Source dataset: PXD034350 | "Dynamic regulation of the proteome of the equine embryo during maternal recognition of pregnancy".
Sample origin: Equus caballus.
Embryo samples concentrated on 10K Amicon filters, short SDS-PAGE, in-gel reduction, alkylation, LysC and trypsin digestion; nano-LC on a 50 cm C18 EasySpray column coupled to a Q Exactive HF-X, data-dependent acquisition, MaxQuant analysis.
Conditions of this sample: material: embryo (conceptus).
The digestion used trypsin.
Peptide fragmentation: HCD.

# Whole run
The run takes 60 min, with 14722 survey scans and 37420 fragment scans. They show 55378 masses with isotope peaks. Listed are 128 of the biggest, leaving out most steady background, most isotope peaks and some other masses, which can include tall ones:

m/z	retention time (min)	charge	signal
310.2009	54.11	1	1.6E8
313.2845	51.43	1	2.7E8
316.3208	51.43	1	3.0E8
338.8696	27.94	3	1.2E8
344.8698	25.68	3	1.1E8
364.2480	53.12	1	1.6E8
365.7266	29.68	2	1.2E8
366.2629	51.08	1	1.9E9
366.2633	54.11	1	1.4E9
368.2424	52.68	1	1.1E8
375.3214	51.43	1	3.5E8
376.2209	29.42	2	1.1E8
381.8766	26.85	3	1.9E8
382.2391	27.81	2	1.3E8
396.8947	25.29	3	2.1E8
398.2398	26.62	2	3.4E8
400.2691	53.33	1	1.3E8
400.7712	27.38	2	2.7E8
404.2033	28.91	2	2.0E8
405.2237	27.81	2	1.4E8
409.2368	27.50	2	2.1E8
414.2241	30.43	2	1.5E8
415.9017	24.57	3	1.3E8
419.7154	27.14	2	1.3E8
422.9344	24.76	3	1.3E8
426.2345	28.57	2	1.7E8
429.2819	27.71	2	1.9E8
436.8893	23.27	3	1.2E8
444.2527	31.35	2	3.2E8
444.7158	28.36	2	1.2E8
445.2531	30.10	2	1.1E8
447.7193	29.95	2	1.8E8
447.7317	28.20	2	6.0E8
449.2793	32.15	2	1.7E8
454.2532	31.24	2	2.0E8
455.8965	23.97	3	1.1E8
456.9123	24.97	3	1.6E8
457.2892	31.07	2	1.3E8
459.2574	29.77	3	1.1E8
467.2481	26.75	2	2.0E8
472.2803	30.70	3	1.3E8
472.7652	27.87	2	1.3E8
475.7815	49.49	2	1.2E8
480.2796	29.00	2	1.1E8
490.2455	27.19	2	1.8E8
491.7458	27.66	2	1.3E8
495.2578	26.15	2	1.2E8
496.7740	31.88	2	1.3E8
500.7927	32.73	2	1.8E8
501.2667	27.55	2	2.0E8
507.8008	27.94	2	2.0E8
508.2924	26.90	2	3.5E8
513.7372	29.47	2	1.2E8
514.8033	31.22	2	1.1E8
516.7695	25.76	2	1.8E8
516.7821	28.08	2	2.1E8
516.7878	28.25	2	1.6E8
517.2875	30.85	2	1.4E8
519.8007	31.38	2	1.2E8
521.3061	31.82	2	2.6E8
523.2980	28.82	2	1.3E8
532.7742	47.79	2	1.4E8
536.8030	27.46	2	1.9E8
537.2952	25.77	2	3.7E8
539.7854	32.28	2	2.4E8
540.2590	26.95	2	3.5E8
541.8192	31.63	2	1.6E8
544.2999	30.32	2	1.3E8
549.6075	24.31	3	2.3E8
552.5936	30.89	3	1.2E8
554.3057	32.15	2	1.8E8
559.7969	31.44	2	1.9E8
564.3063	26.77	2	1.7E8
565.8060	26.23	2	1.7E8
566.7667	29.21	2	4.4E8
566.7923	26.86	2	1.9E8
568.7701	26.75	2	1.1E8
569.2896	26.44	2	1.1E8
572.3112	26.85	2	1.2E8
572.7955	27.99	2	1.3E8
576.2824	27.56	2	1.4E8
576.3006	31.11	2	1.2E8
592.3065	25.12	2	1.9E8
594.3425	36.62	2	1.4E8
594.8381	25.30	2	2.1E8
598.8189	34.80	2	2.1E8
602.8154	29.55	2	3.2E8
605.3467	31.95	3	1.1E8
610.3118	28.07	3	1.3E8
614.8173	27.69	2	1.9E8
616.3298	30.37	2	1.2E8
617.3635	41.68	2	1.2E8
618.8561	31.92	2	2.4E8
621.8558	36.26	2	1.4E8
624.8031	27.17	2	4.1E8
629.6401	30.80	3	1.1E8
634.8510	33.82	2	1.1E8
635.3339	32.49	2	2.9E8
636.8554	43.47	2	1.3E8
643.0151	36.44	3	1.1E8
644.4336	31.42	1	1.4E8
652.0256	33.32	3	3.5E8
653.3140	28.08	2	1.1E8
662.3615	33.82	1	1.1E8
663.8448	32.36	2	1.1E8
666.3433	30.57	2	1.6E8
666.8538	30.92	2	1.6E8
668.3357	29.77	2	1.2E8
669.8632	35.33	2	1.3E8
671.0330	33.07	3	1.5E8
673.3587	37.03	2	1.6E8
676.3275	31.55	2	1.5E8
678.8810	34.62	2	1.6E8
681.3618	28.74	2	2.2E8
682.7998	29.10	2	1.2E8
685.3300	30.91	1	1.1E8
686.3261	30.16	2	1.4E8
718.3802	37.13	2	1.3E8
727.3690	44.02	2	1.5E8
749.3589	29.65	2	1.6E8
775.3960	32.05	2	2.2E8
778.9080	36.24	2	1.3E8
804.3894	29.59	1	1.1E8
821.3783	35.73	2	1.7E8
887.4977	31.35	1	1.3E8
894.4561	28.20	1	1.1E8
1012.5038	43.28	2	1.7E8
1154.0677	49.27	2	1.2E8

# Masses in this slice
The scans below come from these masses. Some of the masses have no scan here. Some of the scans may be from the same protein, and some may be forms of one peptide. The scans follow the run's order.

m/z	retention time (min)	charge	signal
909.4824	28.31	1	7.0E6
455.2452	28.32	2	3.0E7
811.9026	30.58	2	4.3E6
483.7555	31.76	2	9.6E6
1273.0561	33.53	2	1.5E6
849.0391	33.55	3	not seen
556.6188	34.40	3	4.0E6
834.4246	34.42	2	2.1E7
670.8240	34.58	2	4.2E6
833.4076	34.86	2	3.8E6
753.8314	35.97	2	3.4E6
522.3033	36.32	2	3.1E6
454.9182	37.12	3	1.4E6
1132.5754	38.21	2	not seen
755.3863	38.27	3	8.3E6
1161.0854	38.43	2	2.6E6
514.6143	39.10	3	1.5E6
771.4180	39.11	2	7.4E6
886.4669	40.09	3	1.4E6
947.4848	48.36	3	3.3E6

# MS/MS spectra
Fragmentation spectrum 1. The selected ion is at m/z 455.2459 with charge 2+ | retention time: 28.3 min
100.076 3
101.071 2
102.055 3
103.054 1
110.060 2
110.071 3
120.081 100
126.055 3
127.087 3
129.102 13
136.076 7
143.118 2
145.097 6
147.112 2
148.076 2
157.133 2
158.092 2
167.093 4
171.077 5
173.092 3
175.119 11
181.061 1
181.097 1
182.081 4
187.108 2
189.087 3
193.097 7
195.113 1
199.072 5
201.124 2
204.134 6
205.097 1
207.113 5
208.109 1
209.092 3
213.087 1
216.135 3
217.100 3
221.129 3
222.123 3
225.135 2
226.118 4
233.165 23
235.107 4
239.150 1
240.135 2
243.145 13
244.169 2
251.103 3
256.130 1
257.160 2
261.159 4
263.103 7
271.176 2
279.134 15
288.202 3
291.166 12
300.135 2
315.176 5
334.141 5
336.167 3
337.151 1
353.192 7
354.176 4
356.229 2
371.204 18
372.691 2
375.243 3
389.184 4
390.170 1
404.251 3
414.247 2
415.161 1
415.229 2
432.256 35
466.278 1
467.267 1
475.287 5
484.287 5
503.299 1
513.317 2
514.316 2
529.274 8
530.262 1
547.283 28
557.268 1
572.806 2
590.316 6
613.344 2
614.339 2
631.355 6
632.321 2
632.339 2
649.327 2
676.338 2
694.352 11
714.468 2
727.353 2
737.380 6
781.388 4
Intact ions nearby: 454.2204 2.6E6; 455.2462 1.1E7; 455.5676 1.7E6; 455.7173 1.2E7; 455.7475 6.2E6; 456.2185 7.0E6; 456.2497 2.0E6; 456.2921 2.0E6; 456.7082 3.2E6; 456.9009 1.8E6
Matched peaks:
| m/z | ion |
|---|---|
| 182.081 | y(1) |
| 279.134 | y(2) |
| 649.327 | y(5) |
| 261.159 | b(2) |
| 503.299 | b(4) |
| 631.355 | b(5) |
| 389.184 | y(3)-H2O |
| 390.170 | y(3)-NH3 |
| 613.344 | b(5)-H2O |
| 233.165 | a(2) |
| 356.229 | internal-LNK |
| 371.204 | internal-NKQ |
| 484.287 | internal-LNKQ |
| 101.071 | immonium Q |
| 120.081 | immonium F |
| 136.076 | immonium Y |
Peptide candidates:
1. FLNKQPY, 85%
2. other, 15%
Protein: Carboxypeptidase (CTSA, F6QJ78)
Probable co-eluting peptide: ESFDGSIR, 2+, precursor 455.72. Ions: y(1) 175.119, y(2) 288.202, y(4) 432.256, y(5) 547.283, y(6) 694.352, y(7) 781.388

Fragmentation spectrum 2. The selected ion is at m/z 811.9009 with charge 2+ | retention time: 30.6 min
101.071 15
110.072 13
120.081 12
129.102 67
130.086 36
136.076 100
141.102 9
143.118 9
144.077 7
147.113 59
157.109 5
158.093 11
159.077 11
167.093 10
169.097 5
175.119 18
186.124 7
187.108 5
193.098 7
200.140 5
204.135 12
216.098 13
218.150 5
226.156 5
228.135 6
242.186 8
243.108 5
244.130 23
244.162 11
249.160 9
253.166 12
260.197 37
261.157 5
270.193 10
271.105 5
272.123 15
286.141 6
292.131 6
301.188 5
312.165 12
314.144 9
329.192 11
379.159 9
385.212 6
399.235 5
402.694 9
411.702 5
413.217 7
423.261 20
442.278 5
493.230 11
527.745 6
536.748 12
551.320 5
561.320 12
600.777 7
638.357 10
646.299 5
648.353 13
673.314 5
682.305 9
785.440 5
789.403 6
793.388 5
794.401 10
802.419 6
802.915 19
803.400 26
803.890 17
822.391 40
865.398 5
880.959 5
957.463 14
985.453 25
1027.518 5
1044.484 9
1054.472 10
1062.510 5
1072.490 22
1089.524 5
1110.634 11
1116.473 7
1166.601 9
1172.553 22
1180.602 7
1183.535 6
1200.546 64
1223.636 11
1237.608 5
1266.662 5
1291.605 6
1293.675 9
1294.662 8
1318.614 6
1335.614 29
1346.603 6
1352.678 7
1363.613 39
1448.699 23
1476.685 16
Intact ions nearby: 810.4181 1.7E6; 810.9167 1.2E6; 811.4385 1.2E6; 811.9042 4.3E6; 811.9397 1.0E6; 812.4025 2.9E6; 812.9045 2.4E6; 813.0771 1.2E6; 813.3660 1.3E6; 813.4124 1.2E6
Matched peaks: none made
Peptide candidates: no confident match

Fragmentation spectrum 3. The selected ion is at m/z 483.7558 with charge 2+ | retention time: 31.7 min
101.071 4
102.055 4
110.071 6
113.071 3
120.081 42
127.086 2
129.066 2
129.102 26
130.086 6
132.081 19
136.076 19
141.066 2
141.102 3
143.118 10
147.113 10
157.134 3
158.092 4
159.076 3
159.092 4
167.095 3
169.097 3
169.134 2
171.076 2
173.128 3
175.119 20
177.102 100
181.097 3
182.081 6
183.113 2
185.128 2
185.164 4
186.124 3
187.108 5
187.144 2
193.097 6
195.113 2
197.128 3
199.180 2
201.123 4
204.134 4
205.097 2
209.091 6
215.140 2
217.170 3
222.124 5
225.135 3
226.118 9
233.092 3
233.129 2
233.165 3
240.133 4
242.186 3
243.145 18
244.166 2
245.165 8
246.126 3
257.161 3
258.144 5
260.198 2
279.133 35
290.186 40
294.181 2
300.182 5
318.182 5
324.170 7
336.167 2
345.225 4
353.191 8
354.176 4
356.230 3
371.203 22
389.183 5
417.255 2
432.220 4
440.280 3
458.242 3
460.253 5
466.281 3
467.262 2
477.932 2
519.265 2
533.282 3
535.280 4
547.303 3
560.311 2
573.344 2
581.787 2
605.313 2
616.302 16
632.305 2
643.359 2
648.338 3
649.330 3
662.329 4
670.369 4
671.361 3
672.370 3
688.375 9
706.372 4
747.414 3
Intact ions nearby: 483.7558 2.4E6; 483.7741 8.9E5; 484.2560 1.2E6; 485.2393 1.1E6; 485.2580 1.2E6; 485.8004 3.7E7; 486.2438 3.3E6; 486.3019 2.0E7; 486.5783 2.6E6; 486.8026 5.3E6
Matched peaks:
| m/z | ion |
|---|---|
| 182.081 | y(1) |
| 279.133 | y(2) |
| 535.280 | y(4) |
| 649.330 | y(5) |
| 205.097 | b(1) |
| 318.182 | b(2) |
| 432.220 | b(3) |
| 560.311 | b(4) |
| 688.375 | b(5) |
| 389.183 | y(3)-H2O |
| 632.305 | y(5)-NH3 |
| 670.369 | b(5)-H2O |
| 177.102 | a(1) |
| 290.186 | a(2) |
| 226.118 | internal-QP |
| 243.145 | internal-NK |
| 257.161 | internal-KQ |
| 356.230 | internal-LNK |
| 371.203 | internal-NKQ |
| 101.071 | immonium Q |
| 120.081 | immonium F |
| 136.076 | immonium Y |
Peptide candidates:
1. [Carbamidomethyl]-FLNKQPY, 45%
2. other, 55%
Protein: Carboxypeptidase (CTSA, F6QJ78), if the peptide is right

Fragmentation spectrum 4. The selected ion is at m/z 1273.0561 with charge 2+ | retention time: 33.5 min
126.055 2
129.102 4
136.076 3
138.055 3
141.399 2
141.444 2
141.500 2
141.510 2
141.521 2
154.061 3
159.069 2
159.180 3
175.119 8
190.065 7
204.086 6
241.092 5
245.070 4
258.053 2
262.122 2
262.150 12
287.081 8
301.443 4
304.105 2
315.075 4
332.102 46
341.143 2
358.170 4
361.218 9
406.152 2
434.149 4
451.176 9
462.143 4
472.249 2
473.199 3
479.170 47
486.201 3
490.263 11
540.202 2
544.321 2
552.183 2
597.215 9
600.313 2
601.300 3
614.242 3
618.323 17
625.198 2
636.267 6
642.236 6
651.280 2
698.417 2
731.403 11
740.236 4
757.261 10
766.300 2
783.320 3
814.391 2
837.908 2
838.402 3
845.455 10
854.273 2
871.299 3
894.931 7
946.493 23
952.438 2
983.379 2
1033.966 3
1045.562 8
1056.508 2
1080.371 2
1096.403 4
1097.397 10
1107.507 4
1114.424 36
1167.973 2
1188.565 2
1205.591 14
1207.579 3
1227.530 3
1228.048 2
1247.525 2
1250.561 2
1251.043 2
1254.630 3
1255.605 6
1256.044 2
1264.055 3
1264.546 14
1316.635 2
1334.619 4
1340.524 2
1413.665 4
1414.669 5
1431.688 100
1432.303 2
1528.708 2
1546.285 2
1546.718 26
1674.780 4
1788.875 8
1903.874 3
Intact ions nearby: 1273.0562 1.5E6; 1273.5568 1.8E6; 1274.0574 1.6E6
Matched peaks:
| m/z | ion |
|---|---|
| 175.119 | y(1) |
| 262.150 | y(2) |
| 361.218 | y(3) |
| 490.263 | y(4) |
| 618.323 | y(5) |
| 731.403 | y(6) |
| 845.455 | y(7) |
| 946.493 | y(8) |
| 1045.562 | y(9) |
| 1205.591 | y(10) |
| 1334.619 | y(11) |
| 1431.688 | y(12) |
| 1546.718 | y(13) |
| 837.908 | y(14)++ |
| 1788.875 | y(15) |
| 894.931 | y(15)++ |
| 1903.874 | y(16) |
| 952.438 | y(16)++ |
| 1033.966 | y(17)++ |
| 1107.507 | y(18)++ |
| 332.102 | b(2) |
| 479.170 | b(3) |
| 642.236 | b(4) |
| 757.261 | b(5) |
| 871.299 | b(6) |
| 1114.424 | b(8) |
| 1340.524 | b(10) |
| 472.249 | y(4)-H2O |
| 600.313 | y(5)-H2O |
| 601.300 | y(5)-NH3 |
| 1188.565 | y(10)-NH3 |
| 1316.635 | y(11)-H2O |
| 1413.665 | y(12)-H2O |
| 1414.669 | y(12)-NH3 |
| 1528.708 | y(13)-H2O |
| 315.075 | b(2)-NH3 |
| 462.143 | b(3)-NH3 |
| 625.198 | b(4)-NH3 |
| 740.236 | b(5)-NH3 |
| 854.273 | b(6)-NH3 |
| 1096.403 | b(8)-H2O |
| 1097.397 | b(8)-NH3 |
| 190.065 | a(1) |
| 304.105 | a(2) |
| 451.176 | a(3) |
| 614.242 | a(4) |
| 1264.055 | parent-H2O++ |
| 1264.546 | parent-NH3++ |
| 358.170 | internal-DNK |
| 473.199 | internal-DNKD |
| 486.201 | internal-PEC[Carbamidomethyl]V |
| 136.076 | immonium Y |
Peptide candidates:
1. [Carbamidomethyl]-C[Carbamidomethyl]NFYDNKDPEC[Carbamidomethyl]VTNLQEVSR, 70%
2. other, 30%
Protein: Carboxypeptidase (CTSA, F6QJ78), if the peptide is right

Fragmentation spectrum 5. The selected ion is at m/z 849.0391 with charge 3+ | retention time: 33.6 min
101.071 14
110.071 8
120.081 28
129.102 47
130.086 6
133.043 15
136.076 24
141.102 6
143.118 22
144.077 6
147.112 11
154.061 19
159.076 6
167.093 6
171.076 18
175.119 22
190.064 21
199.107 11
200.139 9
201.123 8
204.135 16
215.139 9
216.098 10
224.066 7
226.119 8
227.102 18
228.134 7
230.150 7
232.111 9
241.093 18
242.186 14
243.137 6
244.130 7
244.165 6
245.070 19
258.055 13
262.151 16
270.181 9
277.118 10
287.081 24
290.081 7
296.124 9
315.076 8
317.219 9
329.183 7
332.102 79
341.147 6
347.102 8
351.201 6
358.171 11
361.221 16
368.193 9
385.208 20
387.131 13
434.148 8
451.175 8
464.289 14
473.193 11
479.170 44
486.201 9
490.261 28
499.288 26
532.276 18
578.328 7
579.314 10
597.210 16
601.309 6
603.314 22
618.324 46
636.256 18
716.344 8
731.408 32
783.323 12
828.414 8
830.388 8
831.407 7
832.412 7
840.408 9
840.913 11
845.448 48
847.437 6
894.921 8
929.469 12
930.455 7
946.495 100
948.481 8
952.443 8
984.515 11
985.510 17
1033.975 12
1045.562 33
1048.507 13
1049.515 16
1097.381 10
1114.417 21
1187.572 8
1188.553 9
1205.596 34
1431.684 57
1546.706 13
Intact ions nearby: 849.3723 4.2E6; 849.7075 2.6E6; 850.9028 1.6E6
Matched peaks:
| m/z | ion |
|---|---|
| 175.119 | y(1) |
| 262.151 | y(2) |
| 361.221 | y(3) |
| 490.261 | y(4) |
| 618.324 | y(5) |
| 731.408 | y(6) |
| 845.448 | y(7) |
| 946.495 | y(8) |
| 1045.562 | y(9) |
| 1205.596 | y(10) |
| 1431.684 | y(12) |
| 716.344 | y(12)++ |
| 1546.706 | y(13) |
| 894.921 | y(15)++ |
| 952.443 | y(16)++ |
| 1033.975 | y(17)++ |
| 332.102 | b(2) |
| 479.170 | b(3) |
| 1114.417 | b(8) |
| 828.414 | y(7)-NH3 |
| 929.469 | y(8)-NH3 |
| 1187.572 | y(10)-H2O |
| 1188.553 | y(10)-NH3 |
| 315.076 | b(2)-NH3 |
| 190.064 | a(1) |
| 451.175 | a(3) |
| 199.107 | internal-PE-CO |
| 200.139 | internal-NL-CO |
| 201.123 | internal-VT |
| 216.098 | internal-TN |
| 227.102 | internal-PE |
| 228.134 | internal-NL |
| 244.130 | internal-KD |
| 290.081 | internal-EC[Carbamidomethyl] |
| 329.183 | internal-TNL |
| 358.171 | internal-DNK |
| 387.131 | internal-PEC[Carbamidomethyl] |
| 486.201 | internal-PEC[Carbamidomethyl]V |
| 101.071 | immonium Q |
| 120.081 | immonium F |
| 133.043 | immonium C(cam) |
| 136.076 | immonium Y |
Peptide candidates:
1. [Carbamidomethyl]-C[Carbamidomethyl]NFYDNKDPEC[Carbamidomethyl]VTNLQEVSR, 75%
2. other, 25%
Protein: Carboxypeptidase (CTSA, F6QJ78), if the peptide is right

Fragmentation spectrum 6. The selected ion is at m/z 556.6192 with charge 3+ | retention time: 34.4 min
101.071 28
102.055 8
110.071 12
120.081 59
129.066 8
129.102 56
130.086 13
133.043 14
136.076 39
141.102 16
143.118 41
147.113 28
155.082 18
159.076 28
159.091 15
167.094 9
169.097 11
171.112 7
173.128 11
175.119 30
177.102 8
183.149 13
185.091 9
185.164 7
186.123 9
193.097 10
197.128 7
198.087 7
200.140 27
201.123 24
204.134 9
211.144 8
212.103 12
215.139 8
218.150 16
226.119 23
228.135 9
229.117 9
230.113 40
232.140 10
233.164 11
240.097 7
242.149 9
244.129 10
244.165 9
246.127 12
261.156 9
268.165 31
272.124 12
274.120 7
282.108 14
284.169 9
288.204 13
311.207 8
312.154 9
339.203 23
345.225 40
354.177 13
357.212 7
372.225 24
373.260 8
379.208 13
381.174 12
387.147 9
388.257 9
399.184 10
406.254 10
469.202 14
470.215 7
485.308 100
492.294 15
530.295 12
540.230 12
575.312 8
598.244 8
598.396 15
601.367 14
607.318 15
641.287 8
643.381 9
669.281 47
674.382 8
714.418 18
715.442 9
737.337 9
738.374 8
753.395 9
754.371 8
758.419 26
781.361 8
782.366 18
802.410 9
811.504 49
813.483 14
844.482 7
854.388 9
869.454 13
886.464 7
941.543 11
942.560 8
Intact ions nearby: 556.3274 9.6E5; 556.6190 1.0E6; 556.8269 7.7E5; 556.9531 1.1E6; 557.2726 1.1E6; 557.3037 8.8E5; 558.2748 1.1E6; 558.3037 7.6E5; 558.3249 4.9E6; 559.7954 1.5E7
Matched peaks:
| m/z | ion |
|---|---|
| 147.113 | y(1) |
| 218.150 | y(2) |
| 388.257 | y(4) |
| 485.308 | y(5) |
| 598.396 | y(6) |
| 758.419 | y(7) |
| 169.097 | b(2) |
| 669.281 | b(6) |
| 782.366 | b(7) |
| 129.102 | y(1)-H2O |
| 130.086 | y(1)-NH3 |
| 200.140 | y(2)-H2O |
| 201.123 | y(2)-NH3 |
| 869.454 | y(8)-NH3 |
| 141.102 | a(2) |
| 641.287 | a(6) |
| 754.371 | a(7) |
| 242.149 | internal-GLA |
| 268.165 | internal-LPG |
| 339.203 | internal-PGLA |
| 354.177 | internal-PQQ |
| 469.202 | internal-PQQD |
| 598.244 | internal-PQQDE |
| 101.071 | immonium Q |
| 102.055 | immonium E |
| 133.043 | immonium C(cam) |
Peptide candidates:
1. APQQDEIQC[Carbamidomethyl]LPGLAK, 99%
Protein: Carboxypeptidase (CTSA, F6QJ78)

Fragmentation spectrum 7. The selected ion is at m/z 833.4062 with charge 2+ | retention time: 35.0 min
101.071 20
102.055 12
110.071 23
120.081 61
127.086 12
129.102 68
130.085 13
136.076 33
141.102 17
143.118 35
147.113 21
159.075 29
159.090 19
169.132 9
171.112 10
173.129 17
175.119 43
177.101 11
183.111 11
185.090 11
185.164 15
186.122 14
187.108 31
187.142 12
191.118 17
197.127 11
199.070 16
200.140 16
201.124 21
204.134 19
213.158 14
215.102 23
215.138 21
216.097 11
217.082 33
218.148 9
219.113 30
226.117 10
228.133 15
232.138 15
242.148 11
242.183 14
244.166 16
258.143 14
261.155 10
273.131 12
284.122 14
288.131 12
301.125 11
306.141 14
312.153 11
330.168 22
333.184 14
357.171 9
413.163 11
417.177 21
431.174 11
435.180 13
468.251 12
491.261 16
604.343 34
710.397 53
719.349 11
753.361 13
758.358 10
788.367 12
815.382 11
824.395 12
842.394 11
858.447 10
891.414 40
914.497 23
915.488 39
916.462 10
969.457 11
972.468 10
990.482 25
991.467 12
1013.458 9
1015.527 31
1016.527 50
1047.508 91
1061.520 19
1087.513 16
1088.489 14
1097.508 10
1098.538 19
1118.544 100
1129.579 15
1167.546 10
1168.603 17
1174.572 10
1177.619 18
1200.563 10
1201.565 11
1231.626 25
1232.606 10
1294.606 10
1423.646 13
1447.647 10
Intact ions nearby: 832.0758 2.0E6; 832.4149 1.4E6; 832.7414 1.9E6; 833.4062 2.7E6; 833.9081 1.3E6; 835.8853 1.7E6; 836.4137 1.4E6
Matched peaks:
| m/z | ion |
|---|---|
| 175.119 | y(1) |
| 232.138 | y(2) |
| 333.184 | y(3) |
| 491.261 | y(5) |
| 604.343 | y(6) |
| 891.414 | y(8) |
| 990.482 | y(9) |
| 1047.508 | y(10) |
| 1118.544 | y(11) |
| 1231.626 | y(12) |
| 219.113 | b(2) |
| 306.141 | b(3) |
| 435.180 | b(4) |
| 972.468 | y(9)-H2O |
| 288.131 | b(3)-H2O |
| 417.177 | b(4)-H2O |
| 191.118 | a(2) |
| 824.395 | parent-H2O++ |
| 228.133 | internal-AGV |
| 242.148 | internal-IAG |
| 312.153 | internal-SEI-H2O |
| 330.168 | internal-SEI |
| 102.055 | immonium E |
| 120.081 | immonium F |
Peptide candidates:
1. FASEIAGVD[Carbamidomethyl]DLGTTGR, 40%
2. FASEIAGVDD[Carbamidomethyl]LGTTGR, 35%
3. other, 25%
Protein: NADH-ubiquinone oxidoreductase 75 kDa subunit, mitochondrial (NDUFS1, A0A9L0R454), if the peptide is right

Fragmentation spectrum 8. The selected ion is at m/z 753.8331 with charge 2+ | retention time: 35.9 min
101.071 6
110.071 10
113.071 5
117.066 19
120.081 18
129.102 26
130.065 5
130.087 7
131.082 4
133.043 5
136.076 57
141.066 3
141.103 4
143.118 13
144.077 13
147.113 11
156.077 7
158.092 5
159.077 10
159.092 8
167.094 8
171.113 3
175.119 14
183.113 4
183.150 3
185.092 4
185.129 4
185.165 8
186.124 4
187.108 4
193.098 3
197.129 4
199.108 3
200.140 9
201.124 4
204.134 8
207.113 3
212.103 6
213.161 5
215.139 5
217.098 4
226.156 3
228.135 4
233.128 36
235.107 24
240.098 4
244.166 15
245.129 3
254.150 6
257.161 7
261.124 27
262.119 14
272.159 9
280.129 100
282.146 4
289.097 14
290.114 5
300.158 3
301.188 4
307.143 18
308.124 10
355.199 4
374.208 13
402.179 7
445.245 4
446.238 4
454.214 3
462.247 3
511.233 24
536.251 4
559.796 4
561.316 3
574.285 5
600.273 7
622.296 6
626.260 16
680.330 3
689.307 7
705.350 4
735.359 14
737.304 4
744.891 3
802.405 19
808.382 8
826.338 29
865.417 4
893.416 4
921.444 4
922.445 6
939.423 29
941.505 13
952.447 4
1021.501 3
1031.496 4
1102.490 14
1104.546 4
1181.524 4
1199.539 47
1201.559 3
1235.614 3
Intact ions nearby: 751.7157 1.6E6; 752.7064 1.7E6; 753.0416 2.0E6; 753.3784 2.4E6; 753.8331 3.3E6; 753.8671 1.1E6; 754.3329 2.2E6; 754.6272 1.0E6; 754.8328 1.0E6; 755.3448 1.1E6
Matched peaks:
| m/z | ion |
|---|---|
| 147.113 | y(1) |
| 307.143 | y(2) |
| 454.214 | y(3) |
| 511.233 | y(4) |
| 626.260 | y(5) |
| 826.338 | y(7) |
| 939.423 | y(8) |
| 1102.490 | y(9) |
| 1199.539 | y(10) |
| 600.273 | y(10)++ |
| 308.124 | b(2) |
| 129.102 | y(1)-H2O |
| 130.087 | y(1)-NH3 |
| 1181.524 | y(10)-H2O |
| 290.114 | b(2)-H2O |
| 117.066 | a(1) |
| 280.129 | a(2) |
| 185.129 | internal-LA |
| 233.128 | internal-YP-CO |
| 261.124 | internal-YP |
| 374.208 | internal-PYL |
| 445.245 | internal-PYLA |
| 574.285 | internal-PYLAE |
| 120.081 | immonium F |
| 133.043 | immonium C(cam) |
| 136.076 | immonium Y |
Peptide candidates:
1. [Carbamidomethyl]-SYPYLAEDGFC[Carbamidomethyl]K, 65%
2. other, 35%
Protein: Cathepsin L (CTSL, F7BZ41), if the peptide is right

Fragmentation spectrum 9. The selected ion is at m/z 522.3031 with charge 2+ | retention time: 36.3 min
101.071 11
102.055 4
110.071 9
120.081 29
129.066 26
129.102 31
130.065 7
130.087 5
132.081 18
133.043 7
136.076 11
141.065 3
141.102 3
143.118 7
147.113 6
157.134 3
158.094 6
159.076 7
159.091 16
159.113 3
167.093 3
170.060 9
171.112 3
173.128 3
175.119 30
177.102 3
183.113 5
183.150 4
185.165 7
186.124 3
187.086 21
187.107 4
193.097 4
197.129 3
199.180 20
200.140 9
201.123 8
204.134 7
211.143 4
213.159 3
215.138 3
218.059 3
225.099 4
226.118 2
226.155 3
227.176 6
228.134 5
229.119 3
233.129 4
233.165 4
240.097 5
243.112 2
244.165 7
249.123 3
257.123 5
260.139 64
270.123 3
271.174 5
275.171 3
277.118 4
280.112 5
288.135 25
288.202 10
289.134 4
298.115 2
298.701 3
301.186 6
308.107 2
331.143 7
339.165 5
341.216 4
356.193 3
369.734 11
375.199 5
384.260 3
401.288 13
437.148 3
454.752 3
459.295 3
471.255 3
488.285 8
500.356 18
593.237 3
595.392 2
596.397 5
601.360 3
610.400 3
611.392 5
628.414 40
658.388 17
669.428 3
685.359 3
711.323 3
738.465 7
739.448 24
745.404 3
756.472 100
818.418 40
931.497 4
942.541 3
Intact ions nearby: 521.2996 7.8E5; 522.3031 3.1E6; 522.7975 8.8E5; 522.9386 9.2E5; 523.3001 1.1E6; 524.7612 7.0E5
Matched peaks:
| m/z | ion |
|---|---|
| 175.119 | y(1) |
| 288.202 | y(2) |
| 401.288 | y(3) |
| 500.356 | y(4) |
| 628.414 | y(5) |
| 756.472 | y(6) |
| 288.135 | b(2) |
| 158.094 | y(1)-NH3 |
| 271.174 | y(2)-NH3 |
| 384.260 | y(3)-NH3 |
| 611.392 | y(5)-NH3 |
| 739.448 | y(6)-NH3 |
| 270.123 | b(2)-H2O |
| 260.139 | a(2) |
| 341.216 | internal-QVL |
| 356.193 | internal-QQV |
| 101.071 | immonium Q |
| 159.091 | immonium W |
Peptide candidates:
1. TWQQVLLR, 99%
Protein: Carboxypeptidase (CTSA, F6QJ78)
Probable co-eluting peptide: LLC[Carbamidomethyl]GLLAER, 2+, precursor 522.80. Ions: b(2) 227.176, y(3) 375.199, y(4) 488.285, y(6) 658.388, y(7) 818.418

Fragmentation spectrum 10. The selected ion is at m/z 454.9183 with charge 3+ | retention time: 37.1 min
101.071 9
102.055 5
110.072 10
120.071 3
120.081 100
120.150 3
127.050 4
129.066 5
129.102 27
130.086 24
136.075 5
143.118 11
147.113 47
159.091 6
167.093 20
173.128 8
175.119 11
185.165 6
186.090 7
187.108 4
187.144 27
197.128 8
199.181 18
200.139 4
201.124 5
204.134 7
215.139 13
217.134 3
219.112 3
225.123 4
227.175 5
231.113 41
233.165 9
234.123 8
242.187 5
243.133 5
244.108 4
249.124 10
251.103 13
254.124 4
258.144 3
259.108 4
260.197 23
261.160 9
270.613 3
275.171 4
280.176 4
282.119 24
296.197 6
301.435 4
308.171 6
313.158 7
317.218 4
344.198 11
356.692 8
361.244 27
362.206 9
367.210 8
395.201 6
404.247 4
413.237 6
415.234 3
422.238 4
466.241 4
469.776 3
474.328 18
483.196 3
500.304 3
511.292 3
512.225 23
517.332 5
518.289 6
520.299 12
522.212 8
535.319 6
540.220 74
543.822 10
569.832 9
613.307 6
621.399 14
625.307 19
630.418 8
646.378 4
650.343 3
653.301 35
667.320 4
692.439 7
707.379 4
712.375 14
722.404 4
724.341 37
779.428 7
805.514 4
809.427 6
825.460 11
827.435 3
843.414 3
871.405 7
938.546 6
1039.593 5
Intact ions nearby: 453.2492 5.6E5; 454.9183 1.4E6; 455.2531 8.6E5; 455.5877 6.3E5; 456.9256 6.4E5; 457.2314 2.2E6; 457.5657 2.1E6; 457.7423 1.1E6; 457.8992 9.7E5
Matched peaks:
| m/z | ion |
|---|---|
| 147.113 | y(1) |
| 260.197 | y(2) |
| 361.244 | y(3) |
| 474.328 | y(4) |
| 621.399 | y(5) |
| 692.439 | y(6) |
| 805.514 | y(7) |
| 500.304 | y(8)++ |
| 543.822 | y(9)++ |
| 129.102 | y(1)-H2O |
| 130.086 | y(1)-NH3 |
| 242.187 | y(2)-H2O |
| 259.108 | b(2)-H2O |
| 540.220 | b(4)-H2O |
| 270.613 | b(4)-H2O++ |
| 653.301 | b(5)-H2O |
| 724.341 | b(6)-H2O |
| 871.405 | b(7)-H2O |
| 102.055 | a(1) |
| 249.124 | a(2) |
| 187.144 | internal-LT-CO |
| 197.128 | internal-LT-H2O |
| 215.139 | internal-LT |
| 219.112 | internal-AF |
| 233.165 | internal-FL-CO |
| 254.124 | internal-SH[Carbamidomethyl]-CO |
| 261.160 | internal-FL |
| 280.176 | internal-H[Carbamidomethyl]I-CO |
| 282.119 | internal-SH[Carbamidomethyl] |
| 308.171 | internal-H[Carbamidomethyl]I |
| 344.198 | internal-FLT-H2O |
| 362.206 | internal-FLT |
| 395.201 | internal-SH[Carbamidomethyl]I |
| 466.241 | internal-SH[Carbamidomethyl]IA |
| 110.072 | immonium H |
| 120.081 | immonium F |
Peptide candidates:
1. EFSH[Carbamidomethyl]IAFLTIK, 90%
Protein: Carboxypeptidase (CTSA, F6QJ78)

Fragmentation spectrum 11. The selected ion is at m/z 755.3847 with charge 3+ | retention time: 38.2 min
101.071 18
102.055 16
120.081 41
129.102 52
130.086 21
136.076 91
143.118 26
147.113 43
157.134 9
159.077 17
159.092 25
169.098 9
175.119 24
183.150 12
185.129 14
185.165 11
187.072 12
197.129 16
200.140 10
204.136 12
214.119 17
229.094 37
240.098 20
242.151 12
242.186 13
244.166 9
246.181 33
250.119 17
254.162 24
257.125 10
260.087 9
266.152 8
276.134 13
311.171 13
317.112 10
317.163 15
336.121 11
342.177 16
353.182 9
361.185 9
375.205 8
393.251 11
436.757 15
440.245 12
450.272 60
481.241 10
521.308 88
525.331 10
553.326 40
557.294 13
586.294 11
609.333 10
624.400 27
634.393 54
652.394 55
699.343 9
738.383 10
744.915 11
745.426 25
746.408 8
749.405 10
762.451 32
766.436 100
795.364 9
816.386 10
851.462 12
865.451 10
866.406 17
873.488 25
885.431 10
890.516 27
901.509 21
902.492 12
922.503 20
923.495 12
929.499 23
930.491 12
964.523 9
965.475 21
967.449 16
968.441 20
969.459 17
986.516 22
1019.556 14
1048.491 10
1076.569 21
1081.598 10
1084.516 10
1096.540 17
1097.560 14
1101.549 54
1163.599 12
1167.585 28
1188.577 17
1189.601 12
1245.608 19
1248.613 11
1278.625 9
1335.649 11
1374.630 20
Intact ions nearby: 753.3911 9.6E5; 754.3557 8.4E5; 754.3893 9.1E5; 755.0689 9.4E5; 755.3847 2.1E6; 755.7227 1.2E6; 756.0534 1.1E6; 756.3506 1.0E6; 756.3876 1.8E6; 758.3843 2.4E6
Matched peaks:
| m/z | ion |
|---|---|
| 147.113 | y(1) |
| 246.181 | y(2) |
| 393.251 | y(3) |
| 197.129 | y(3)++ |
| 450.272 | y(4) |
| 521.308 | y(5) |
| 634.393 | y(6) |
| 762.451 | y(7) |
| 890.516 | y(8) |
| 1019.556 | y(9) |
| 1076.569 | y(10) |
| 1163.599 | y(11) |
| 1278.625 | y(12) |
| 1335.649 | y(13) |
| 254.162 | b(2) |
| 440.245 | b(3) |
| 553.326 | b(4) |
| 652.394 | b(5) |
| 766.436 | b(6) |
| 929.499 | b(7) |
| 986.516 | b(8) |
| 1101.549 | b(9) |
| 1188.577 | b(10) |
| 1245.608 | b(11) |
| 1374.630 | b(12) |
| 129.102 | y(1)-H2O |
| 130.086 | y(1)-NH3 |
| 745.426 | y(7)-NH3 |
| 873.488 | y(8)-NH3 |
| 749.405 | b(6)-NH3 |
| 375.205 | b(6)-NH3++ |
| 1084.516 | b(9)-NH3 |
| 525.331 | a(4) |
| 624.400 | a(5) |
| 901.509 | a(7) |
| 157.134 | internal-IA-CO |
| 159.077 | internal-GE-CO |
| 185.129 | internal-IA |
| 187.072 | internal-GE |
| 214.119 | internal-VN |
| 242.151 | internal-QI |
| 257.125 | internal-QQ |
| 260.087 | internal-GDS |
| 276.134 | internal-AGF |
| 317.112 | internal-GDSG |
| 336.121 | internal-YGD |
| 101.071 | immonium Q |
| 102.055 | immonium E |
| 120.081 | immonium F |
| 136.076 | immonium Y |
| 159.092 | immonium W |
Peptide candidates:
1. RPWLVNYGDSGEQQIAGFVK, 99%
Protein: Carboxypeptidase (CTSA, F6QJ78)

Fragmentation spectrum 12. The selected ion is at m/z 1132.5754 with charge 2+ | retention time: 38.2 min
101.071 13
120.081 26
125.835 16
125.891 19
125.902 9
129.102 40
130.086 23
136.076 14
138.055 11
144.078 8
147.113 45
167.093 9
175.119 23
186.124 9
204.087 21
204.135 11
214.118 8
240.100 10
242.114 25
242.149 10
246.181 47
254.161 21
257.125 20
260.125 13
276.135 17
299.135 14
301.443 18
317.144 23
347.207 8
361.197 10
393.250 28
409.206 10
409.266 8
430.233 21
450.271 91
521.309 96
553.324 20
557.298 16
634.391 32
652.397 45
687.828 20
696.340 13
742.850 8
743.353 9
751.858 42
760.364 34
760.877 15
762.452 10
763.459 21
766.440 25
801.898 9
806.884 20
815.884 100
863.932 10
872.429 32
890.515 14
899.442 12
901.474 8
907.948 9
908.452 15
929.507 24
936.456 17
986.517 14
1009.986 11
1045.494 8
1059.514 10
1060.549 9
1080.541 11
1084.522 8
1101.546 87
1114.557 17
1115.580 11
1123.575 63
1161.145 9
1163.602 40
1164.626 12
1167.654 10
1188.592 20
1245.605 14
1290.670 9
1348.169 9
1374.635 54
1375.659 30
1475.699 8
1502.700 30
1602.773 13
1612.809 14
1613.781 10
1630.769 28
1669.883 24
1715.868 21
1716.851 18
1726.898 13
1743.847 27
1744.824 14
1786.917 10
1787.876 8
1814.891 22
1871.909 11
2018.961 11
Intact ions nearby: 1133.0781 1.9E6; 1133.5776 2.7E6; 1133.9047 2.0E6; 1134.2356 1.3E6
Same neutral mass as scan 11, at another charge and at about the same time. The peaks in common include that scan's y(2), y(3), y(4), y(5), y(6), y(7), y(8) and y(11).
Matched peaks:
| m/z | ion |
|---|---|
| 147.113 | y(1) |
| 246.181 | y(2) |
| 393.250 | y(3) |
| 450.271 | y(4) |
| 521.309 | y(5) |
| 634.391 | y(6) |
| 762.452 | y(7) |
| 890.515 | y(8) |
| 1163.602 | y(11) |
| 806.884 | y(15)++ |
| 254.161 | b(2) |
| 553.324 | b(4) |
| 652.397 | b(5) |
| 766.440 | b(6) |
| 929.507 | b(7) |
| 986.517 | b(8) |
| 1101.546 | b(9) |
| 1188.592 | b(10) |
| 1245.605 | b(11) |
| 1374.635 | b(12) |
| 687.828 | b(12)++ |
| 1502.700 | b(13) |
| 751.858 | b(13)++ |
| 1630.769 | b(14) |
| 815.884 | b(14)++ |
| 1743.847 | b(15) |
| 872.429 | b(15)++ |
| 1814.891 | b(16) |
| 907.948 | b(16)++ |
| 1871.909 | b(17) |
| 936.456 | b(17)++ |
| 2018.961 | b(18) |
| 1009.986 | b(18)++ |
| 1059.514 | b(19)++ |
| 129.102 | y(1)-H2O |
| 130.086 | y(1)-NH3 |
| 1084.522 | b(9)-NH3 |
| 742.850 | b(13)-H2O++ |
| 743.353 | b(13)-NH3++ |
| 899.442 | b(16)-NH3++ |
| 1602.773 | a(14) |
| 1123.575 | parent-H2O++ |
| 186.124 | internal-VN-CO |
| 214.118 | internal-VN |
| 242.149 | internal-QI |
| 257.125 | internal-QQ |
| 276.135 | internal-AGF |
| 101.071 | immonium Q |
| 120.081 | immonium F |
| 136.076 | immonium Y |
| 908.452 | b(16)++ M+1 |
Peptide candidates:
1. RPWLVNYGDSGEQQIAGFVK, 99%
Protein: Carboxypeptidase (CTSA, F6QJ78)

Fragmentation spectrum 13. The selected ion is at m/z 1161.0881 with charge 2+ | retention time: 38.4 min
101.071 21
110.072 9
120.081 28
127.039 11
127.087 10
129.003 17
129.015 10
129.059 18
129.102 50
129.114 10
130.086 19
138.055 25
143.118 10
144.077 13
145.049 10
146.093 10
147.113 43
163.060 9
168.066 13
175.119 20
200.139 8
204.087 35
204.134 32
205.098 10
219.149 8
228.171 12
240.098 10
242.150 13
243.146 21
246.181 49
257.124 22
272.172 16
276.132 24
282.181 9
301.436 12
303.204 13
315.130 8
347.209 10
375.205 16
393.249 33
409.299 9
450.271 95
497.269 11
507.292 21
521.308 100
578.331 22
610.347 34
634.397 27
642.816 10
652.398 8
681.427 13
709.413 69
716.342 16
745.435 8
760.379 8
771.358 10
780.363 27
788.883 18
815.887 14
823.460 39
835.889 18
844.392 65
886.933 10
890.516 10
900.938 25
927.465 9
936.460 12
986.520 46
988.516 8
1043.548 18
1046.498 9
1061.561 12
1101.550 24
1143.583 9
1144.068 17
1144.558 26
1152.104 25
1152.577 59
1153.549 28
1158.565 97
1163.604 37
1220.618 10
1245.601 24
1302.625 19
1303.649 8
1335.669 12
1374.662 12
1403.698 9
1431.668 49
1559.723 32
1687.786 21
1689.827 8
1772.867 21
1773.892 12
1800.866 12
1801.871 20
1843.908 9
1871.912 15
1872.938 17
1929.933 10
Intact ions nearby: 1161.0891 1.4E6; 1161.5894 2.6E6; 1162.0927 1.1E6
Matched peaks:
| m/z | ion |
|---|---|
| 147.113 | y(1) |
| 246.181 | y(2) |
| 393.249 | y(3) |
| 450.271 | y(4) |
| 521.308 | y(5) |
| 634.397 | y(6) |
| 890.516 | y(8) |
| 1163.604 | y(11) |
| 1335.669 | y(13) |
| 497.269 | b(3) |
| 610.347 | b(4) |
| 709.413 | b(5) |
| 823.460 | b(6) |
| 986.520 | b(7) |
| 1043.548 | b(8) |
| 1158.565 | b(9) |
| 1245.601 | b(10) |
| 1302.625 | b(11) |
| 1431.668 | b(12) |
| 716.342 | b(12)++ |
| 1559.723 | b(13) |
| 780.363 | b(13)++ |
| 1687.786 | b(14) |
| 844.392 | b(14)++ |
| 1800.866 | b(15) |
| 900.938 | b(15)++ |
| 1871.912 | b(16) |
| 936.460 | b(16)++ |
| 129.102 | y(1)-H2O |
| 130.086 | y(1)-NH3 |
| 228.171 | y(2)-H2O |
| 642.816 | b(11)-H2O++ |
| 771.358 | b(13)-H2O++ |
| 835.889 | b(14)-NH3++ |
| 1772.867 | a(15) |
| 1843.908 | a(16) |
| 1152.577 | parent-NH3++ |
| 205.098 | internal-GF |
| 242.150 | internal-QI |
| 257.124 | internal-QQ |
| 276.132 | internal-AGF |
| 315.130 | internal-GEQ |
| 375.205 | internal-AGFV |
| 101.071 | immonium Q |
| 120.081 | immonium F |
| 129.114 | immonium R |
| 1801.871 | b(15) M+1 |
Peptide candidates:
1. [Carbamidomethyl]-RPWLVNYGDSGEQQIAGFVK, 30%
2. other, 70%
Protein: Carboxypeptidase (CTSA, F6QJ78), if the peptide is right

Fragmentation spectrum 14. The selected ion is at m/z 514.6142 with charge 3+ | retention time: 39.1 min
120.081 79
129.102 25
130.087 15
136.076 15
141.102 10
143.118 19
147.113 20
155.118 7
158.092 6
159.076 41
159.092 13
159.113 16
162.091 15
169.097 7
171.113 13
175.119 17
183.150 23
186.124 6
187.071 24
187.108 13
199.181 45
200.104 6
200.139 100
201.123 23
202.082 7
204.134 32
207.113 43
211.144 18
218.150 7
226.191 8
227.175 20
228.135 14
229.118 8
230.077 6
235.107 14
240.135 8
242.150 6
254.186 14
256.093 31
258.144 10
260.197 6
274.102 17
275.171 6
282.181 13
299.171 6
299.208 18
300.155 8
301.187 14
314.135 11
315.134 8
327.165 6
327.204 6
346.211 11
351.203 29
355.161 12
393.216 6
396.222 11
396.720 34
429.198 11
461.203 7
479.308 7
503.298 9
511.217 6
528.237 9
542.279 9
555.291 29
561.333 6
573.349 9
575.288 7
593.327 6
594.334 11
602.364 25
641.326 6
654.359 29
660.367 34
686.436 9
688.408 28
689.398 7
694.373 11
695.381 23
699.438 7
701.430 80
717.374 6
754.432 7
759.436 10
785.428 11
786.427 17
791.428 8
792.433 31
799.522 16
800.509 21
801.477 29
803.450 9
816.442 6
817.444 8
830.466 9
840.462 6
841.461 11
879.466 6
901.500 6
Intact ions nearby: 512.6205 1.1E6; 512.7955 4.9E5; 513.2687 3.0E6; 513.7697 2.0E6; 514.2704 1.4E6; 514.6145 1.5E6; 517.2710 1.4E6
Matched peaks:
| m/z | ion |
|---|---|
| 147.113 | y(1) |
| 275.171 | y(2) |
| 346.211 | y(3) |
| 660.367 | y(6) |
| 759.436 | y(7) |
| 830.466 | y(8) |
| 901.500 | y(9) |
| 230.077 | b(2) |
| 528.237 | b(6) |
| 641.326 | b(7) |
| 129.102 | y(1)-H2O |
| 130.087 | y(1)-NH3 |
| 258.144 | y(2)-NH3 |
| 511.217 | b(6)-NH3 |
| 202.082 | a(2) |
Peptide candidates:
1. NDGAAVLAAVSNIAQK, 90%
Protein: NADH-ubiquinone oxidoreductase 75 kDa subunit, mitochondrial (NDUFS1, A0A9L0R454)

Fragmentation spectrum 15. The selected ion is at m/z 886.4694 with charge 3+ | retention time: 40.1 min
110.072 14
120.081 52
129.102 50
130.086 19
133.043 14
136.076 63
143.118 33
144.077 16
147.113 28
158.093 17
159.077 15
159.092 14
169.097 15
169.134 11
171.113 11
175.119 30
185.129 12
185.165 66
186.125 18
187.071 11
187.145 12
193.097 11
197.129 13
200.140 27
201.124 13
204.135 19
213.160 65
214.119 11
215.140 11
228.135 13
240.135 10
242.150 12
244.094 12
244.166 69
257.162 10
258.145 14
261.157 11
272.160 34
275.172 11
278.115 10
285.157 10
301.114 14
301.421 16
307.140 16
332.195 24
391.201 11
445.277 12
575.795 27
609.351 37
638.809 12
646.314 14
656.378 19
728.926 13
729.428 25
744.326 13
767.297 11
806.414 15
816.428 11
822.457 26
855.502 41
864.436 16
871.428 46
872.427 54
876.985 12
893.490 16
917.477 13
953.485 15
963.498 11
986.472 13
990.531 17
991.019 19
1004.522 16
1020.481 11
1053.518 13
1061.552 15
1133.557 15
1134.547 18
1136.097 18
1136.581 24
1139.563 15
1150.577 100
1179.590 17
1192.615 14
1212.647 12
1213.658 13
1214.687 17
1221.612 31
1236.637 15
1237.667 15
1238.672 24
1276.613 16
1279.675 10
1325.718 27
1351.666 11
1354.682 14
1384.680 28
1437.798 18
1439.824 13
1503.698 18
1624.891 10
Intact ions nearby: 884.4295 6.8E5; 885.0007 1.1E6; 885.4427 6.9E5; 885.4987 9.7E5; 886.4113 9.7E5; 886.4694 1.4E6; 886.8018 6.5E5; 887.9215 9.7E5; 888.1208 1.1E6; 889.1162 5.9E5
Matched peaks:
| m/z | ion |
|---|---|
| 175.119 | y(1) |
| 609.351 | y(5) |
| 822.457 | y(8) |
| 893.490 | y(9) |
| 1053.518 | y(10) |
| 1150.577 | y(11) |
| 575.795 | y(11)++ |
| 1221.612 | y(12) |
| 1384.680 | y(13) |
| 806.414 | y(15)++ |
| 213.160 | b(2) |
| 158.093 | y(1)-NH3 |
| 1133.557 | y(11)-NH3 |
| 185.165 | a(2) |
| 214.119 | internal-GGV |
| 240.135 | internal-SGL-H2O |
| 258.145 | internal-SGL |
| 285.157 | internal-GLN |
| 391.201 | internal-NIY |
| 110.072 | immonium H |
| 133.043 | immonium C(cam) |
| 136.076 | immonium Y |
Peptide candidates:
1. IVVSSGLNIYNLYAPC[Carbamidomethyl]AGGVPSHLR, 90%
Protein: Carboxypeptidase (CTSA, F6QJ78)

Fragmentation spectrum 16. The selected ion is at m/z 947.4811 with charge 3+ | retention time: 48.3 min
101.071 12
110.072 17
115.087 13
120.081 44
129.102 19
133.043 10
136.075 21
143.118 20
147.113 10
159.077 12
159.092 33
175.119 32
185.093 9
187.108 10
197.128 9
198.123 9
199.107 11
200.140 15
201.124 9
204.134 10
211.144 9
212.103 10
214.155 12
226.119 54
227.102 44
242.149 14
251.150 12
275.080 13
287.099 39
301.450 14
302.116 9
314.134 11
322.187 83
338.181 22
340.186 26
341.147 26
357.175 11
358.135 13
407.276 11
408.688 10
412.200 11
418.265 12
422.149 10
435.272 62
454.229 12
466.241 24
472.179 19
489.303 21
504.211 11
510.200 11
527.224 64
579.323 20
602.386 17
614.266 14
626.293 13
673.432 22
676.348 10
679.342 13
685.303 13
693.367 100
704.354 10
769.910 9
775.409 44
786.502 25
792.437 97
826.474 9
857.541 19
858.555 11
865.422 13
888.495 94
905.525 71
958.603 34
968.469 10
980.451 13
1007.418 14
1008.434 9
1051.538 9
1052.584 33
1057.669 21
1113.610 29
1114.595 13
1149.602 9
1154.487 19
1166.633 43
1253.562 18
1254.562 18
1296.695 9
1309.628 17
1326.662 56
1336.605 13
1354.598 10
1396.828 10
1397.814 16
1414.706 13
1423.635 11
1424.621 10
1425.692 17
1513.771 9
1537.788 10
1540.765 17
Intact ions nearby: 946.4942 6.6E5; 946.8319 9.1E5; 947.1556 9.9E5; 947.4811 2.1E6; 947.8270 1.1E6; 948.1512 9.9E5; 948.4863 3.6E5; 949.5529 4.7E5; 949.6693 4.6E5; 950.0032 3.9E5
Matched peaks:
| m/z | ion |
|---|---|
| 175.119 | y(1) |
| 338.181 | y(2) |
| 466.241 | y(3) |
| 579.323 | y(4) |
| 693.367 | y(5) |
| 792.437 | y(6) |
| 905.525 | y(7) |
| 1052.584 | y(8) |
| 1166.633 | y(9) |
| 1326.662 | y(10) |
| 1540.765 | y(12) |
| 322.187 | b(3) |
| 435.272 | b(4) |
| 775.409 | b(7) |
| 888.495 | b(8) |
| 1113.610 | b(10) |
| 1414.706 | b(12) |
| 1513.771 | b(13) |
| 676.348 | y(5)-NH3 |
| 1149.602 | y(9)-NH3 |
| 1309.628 | y(10)-NH3 |
| 407.276 | a(4) |
| 198.123 | internal-PQ-CO |
| 211.144 | internal-IP |
| 214.155 | internal-QL-CO |
| 226.119 | internal-PQ |
| 242.149 | internal-QL |
| 251.150 | internal-LH |
| 275.080 | internal-C[Carbamidomethyl]N |
| 302.116 | internal-WD |
| 341.147 | internal-PDQ |
| 357.175 | internal-DQL |
| 412.200 | internal-PQW |
| 422.149 | internal-C[Carbamidomethyl]NF |
| 454.229 | internal-IPDQ |
| 527.224 | internal-PQWD |
| 626.293 | internal-PQWDV |
| 679.342 | internal-PDQLPQ |
| 101.071 | immonium Q |
| 110.072 | immonium H |
| 120.081 | immonium F |
| 133.043 | immonium C(cam) |
| 136.075 | immonium Y |
| 159.092 | immonium W |
Peptide candidates:
1. ALHIPDQLPQWDVC[Carbamidomethyl]NFLVNLQYR as its M+1 isotope, 99%
Protein: Carboxypeptidase (CTSA, F6QJ78)

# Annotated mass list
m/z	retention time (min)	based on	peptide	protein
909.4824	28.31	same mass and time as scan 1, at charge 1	FLNKQPY	CTSA
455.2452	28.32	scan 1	FLNKQPY	CTSA
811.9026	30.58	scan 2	not assigned	-
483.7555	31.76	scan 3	[Carbamidomethyl]-FLNKQPY (only a guess)	CTSA, if the peptide is right
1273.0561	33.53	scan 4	[Carbamidomethyl]-C[Carbamidomethyl]NFYDNKDPEC[Carbamidomethyl]VTNLQEVSR (uncertain)	CTSA, if the peptide is right
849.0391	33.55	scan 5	[Carbamidomethyl]-C[Carbamidomethyl]NFYDNKDPEC[Carbamidomethyl]VTNLQEVSR (uncertain)	CTSA, if the peptide is right
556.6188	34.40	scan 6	APQQDEIQC[Carbamidomethyl]LPGLAK	CTSA
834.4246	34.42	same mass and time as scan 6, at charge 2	APQQDEIQC[Carbamidomethyl]LPGLAK	CTSA
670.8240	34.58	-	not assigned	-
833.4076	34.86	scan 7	FASEIAGVD[Carbamidomethyl]DLGTTGR (only a guess)	NDUFS1, if the peptide is right
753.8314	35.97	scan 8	[Carbamidomethyl]-SYPYLAEDGFC[Carbamidomethyl]K (uncertain)	CTSL, if the peptide is right
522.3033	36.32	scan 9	TWQQVLLR	CTSA
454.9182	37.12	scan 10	EFSH[Carbamidomethyl]IAFLTIK	CTSA
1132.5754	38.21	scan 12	RPWLVNYGDSGEQQIAGFVK	CTSA
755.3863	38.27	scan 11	RPWLVNYGDSGEQQIAGFVK	CTSA
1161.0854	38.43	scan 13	[Carbamidomethyl]-RPWLVNYGDSGEQQIAGFVK (only a guess)	CTSA, if the peptide is right
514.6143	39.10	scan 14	NDGAAVLAAVSNIAQK	NDUFS1
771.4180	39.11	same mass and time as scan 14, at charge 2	NDGAAVLAAVSNIAQK	NDUFS1
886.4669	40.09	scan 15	IVVSSGLNIYNLYAPC[Carbamidomethyl]AGGVPSHLR	CTSA
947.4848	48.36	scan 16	ALHIPDQLPQWDVC[Carbamidomethyl]NFLVNLQYR as its M+1 isotope	CTSA

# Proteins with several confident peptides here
- Scans 1, 6, 9, 10, 11, 12, 15 and 16: 7 peptides of Carboxypeptidase (CTSA, F6QJ78). These scans cover residues 84-98, 321-345, 368-375, 404-426, 479-509 and 530-536 of its 536 residues. Scans 3, 4, 5 and 13 may belong here too.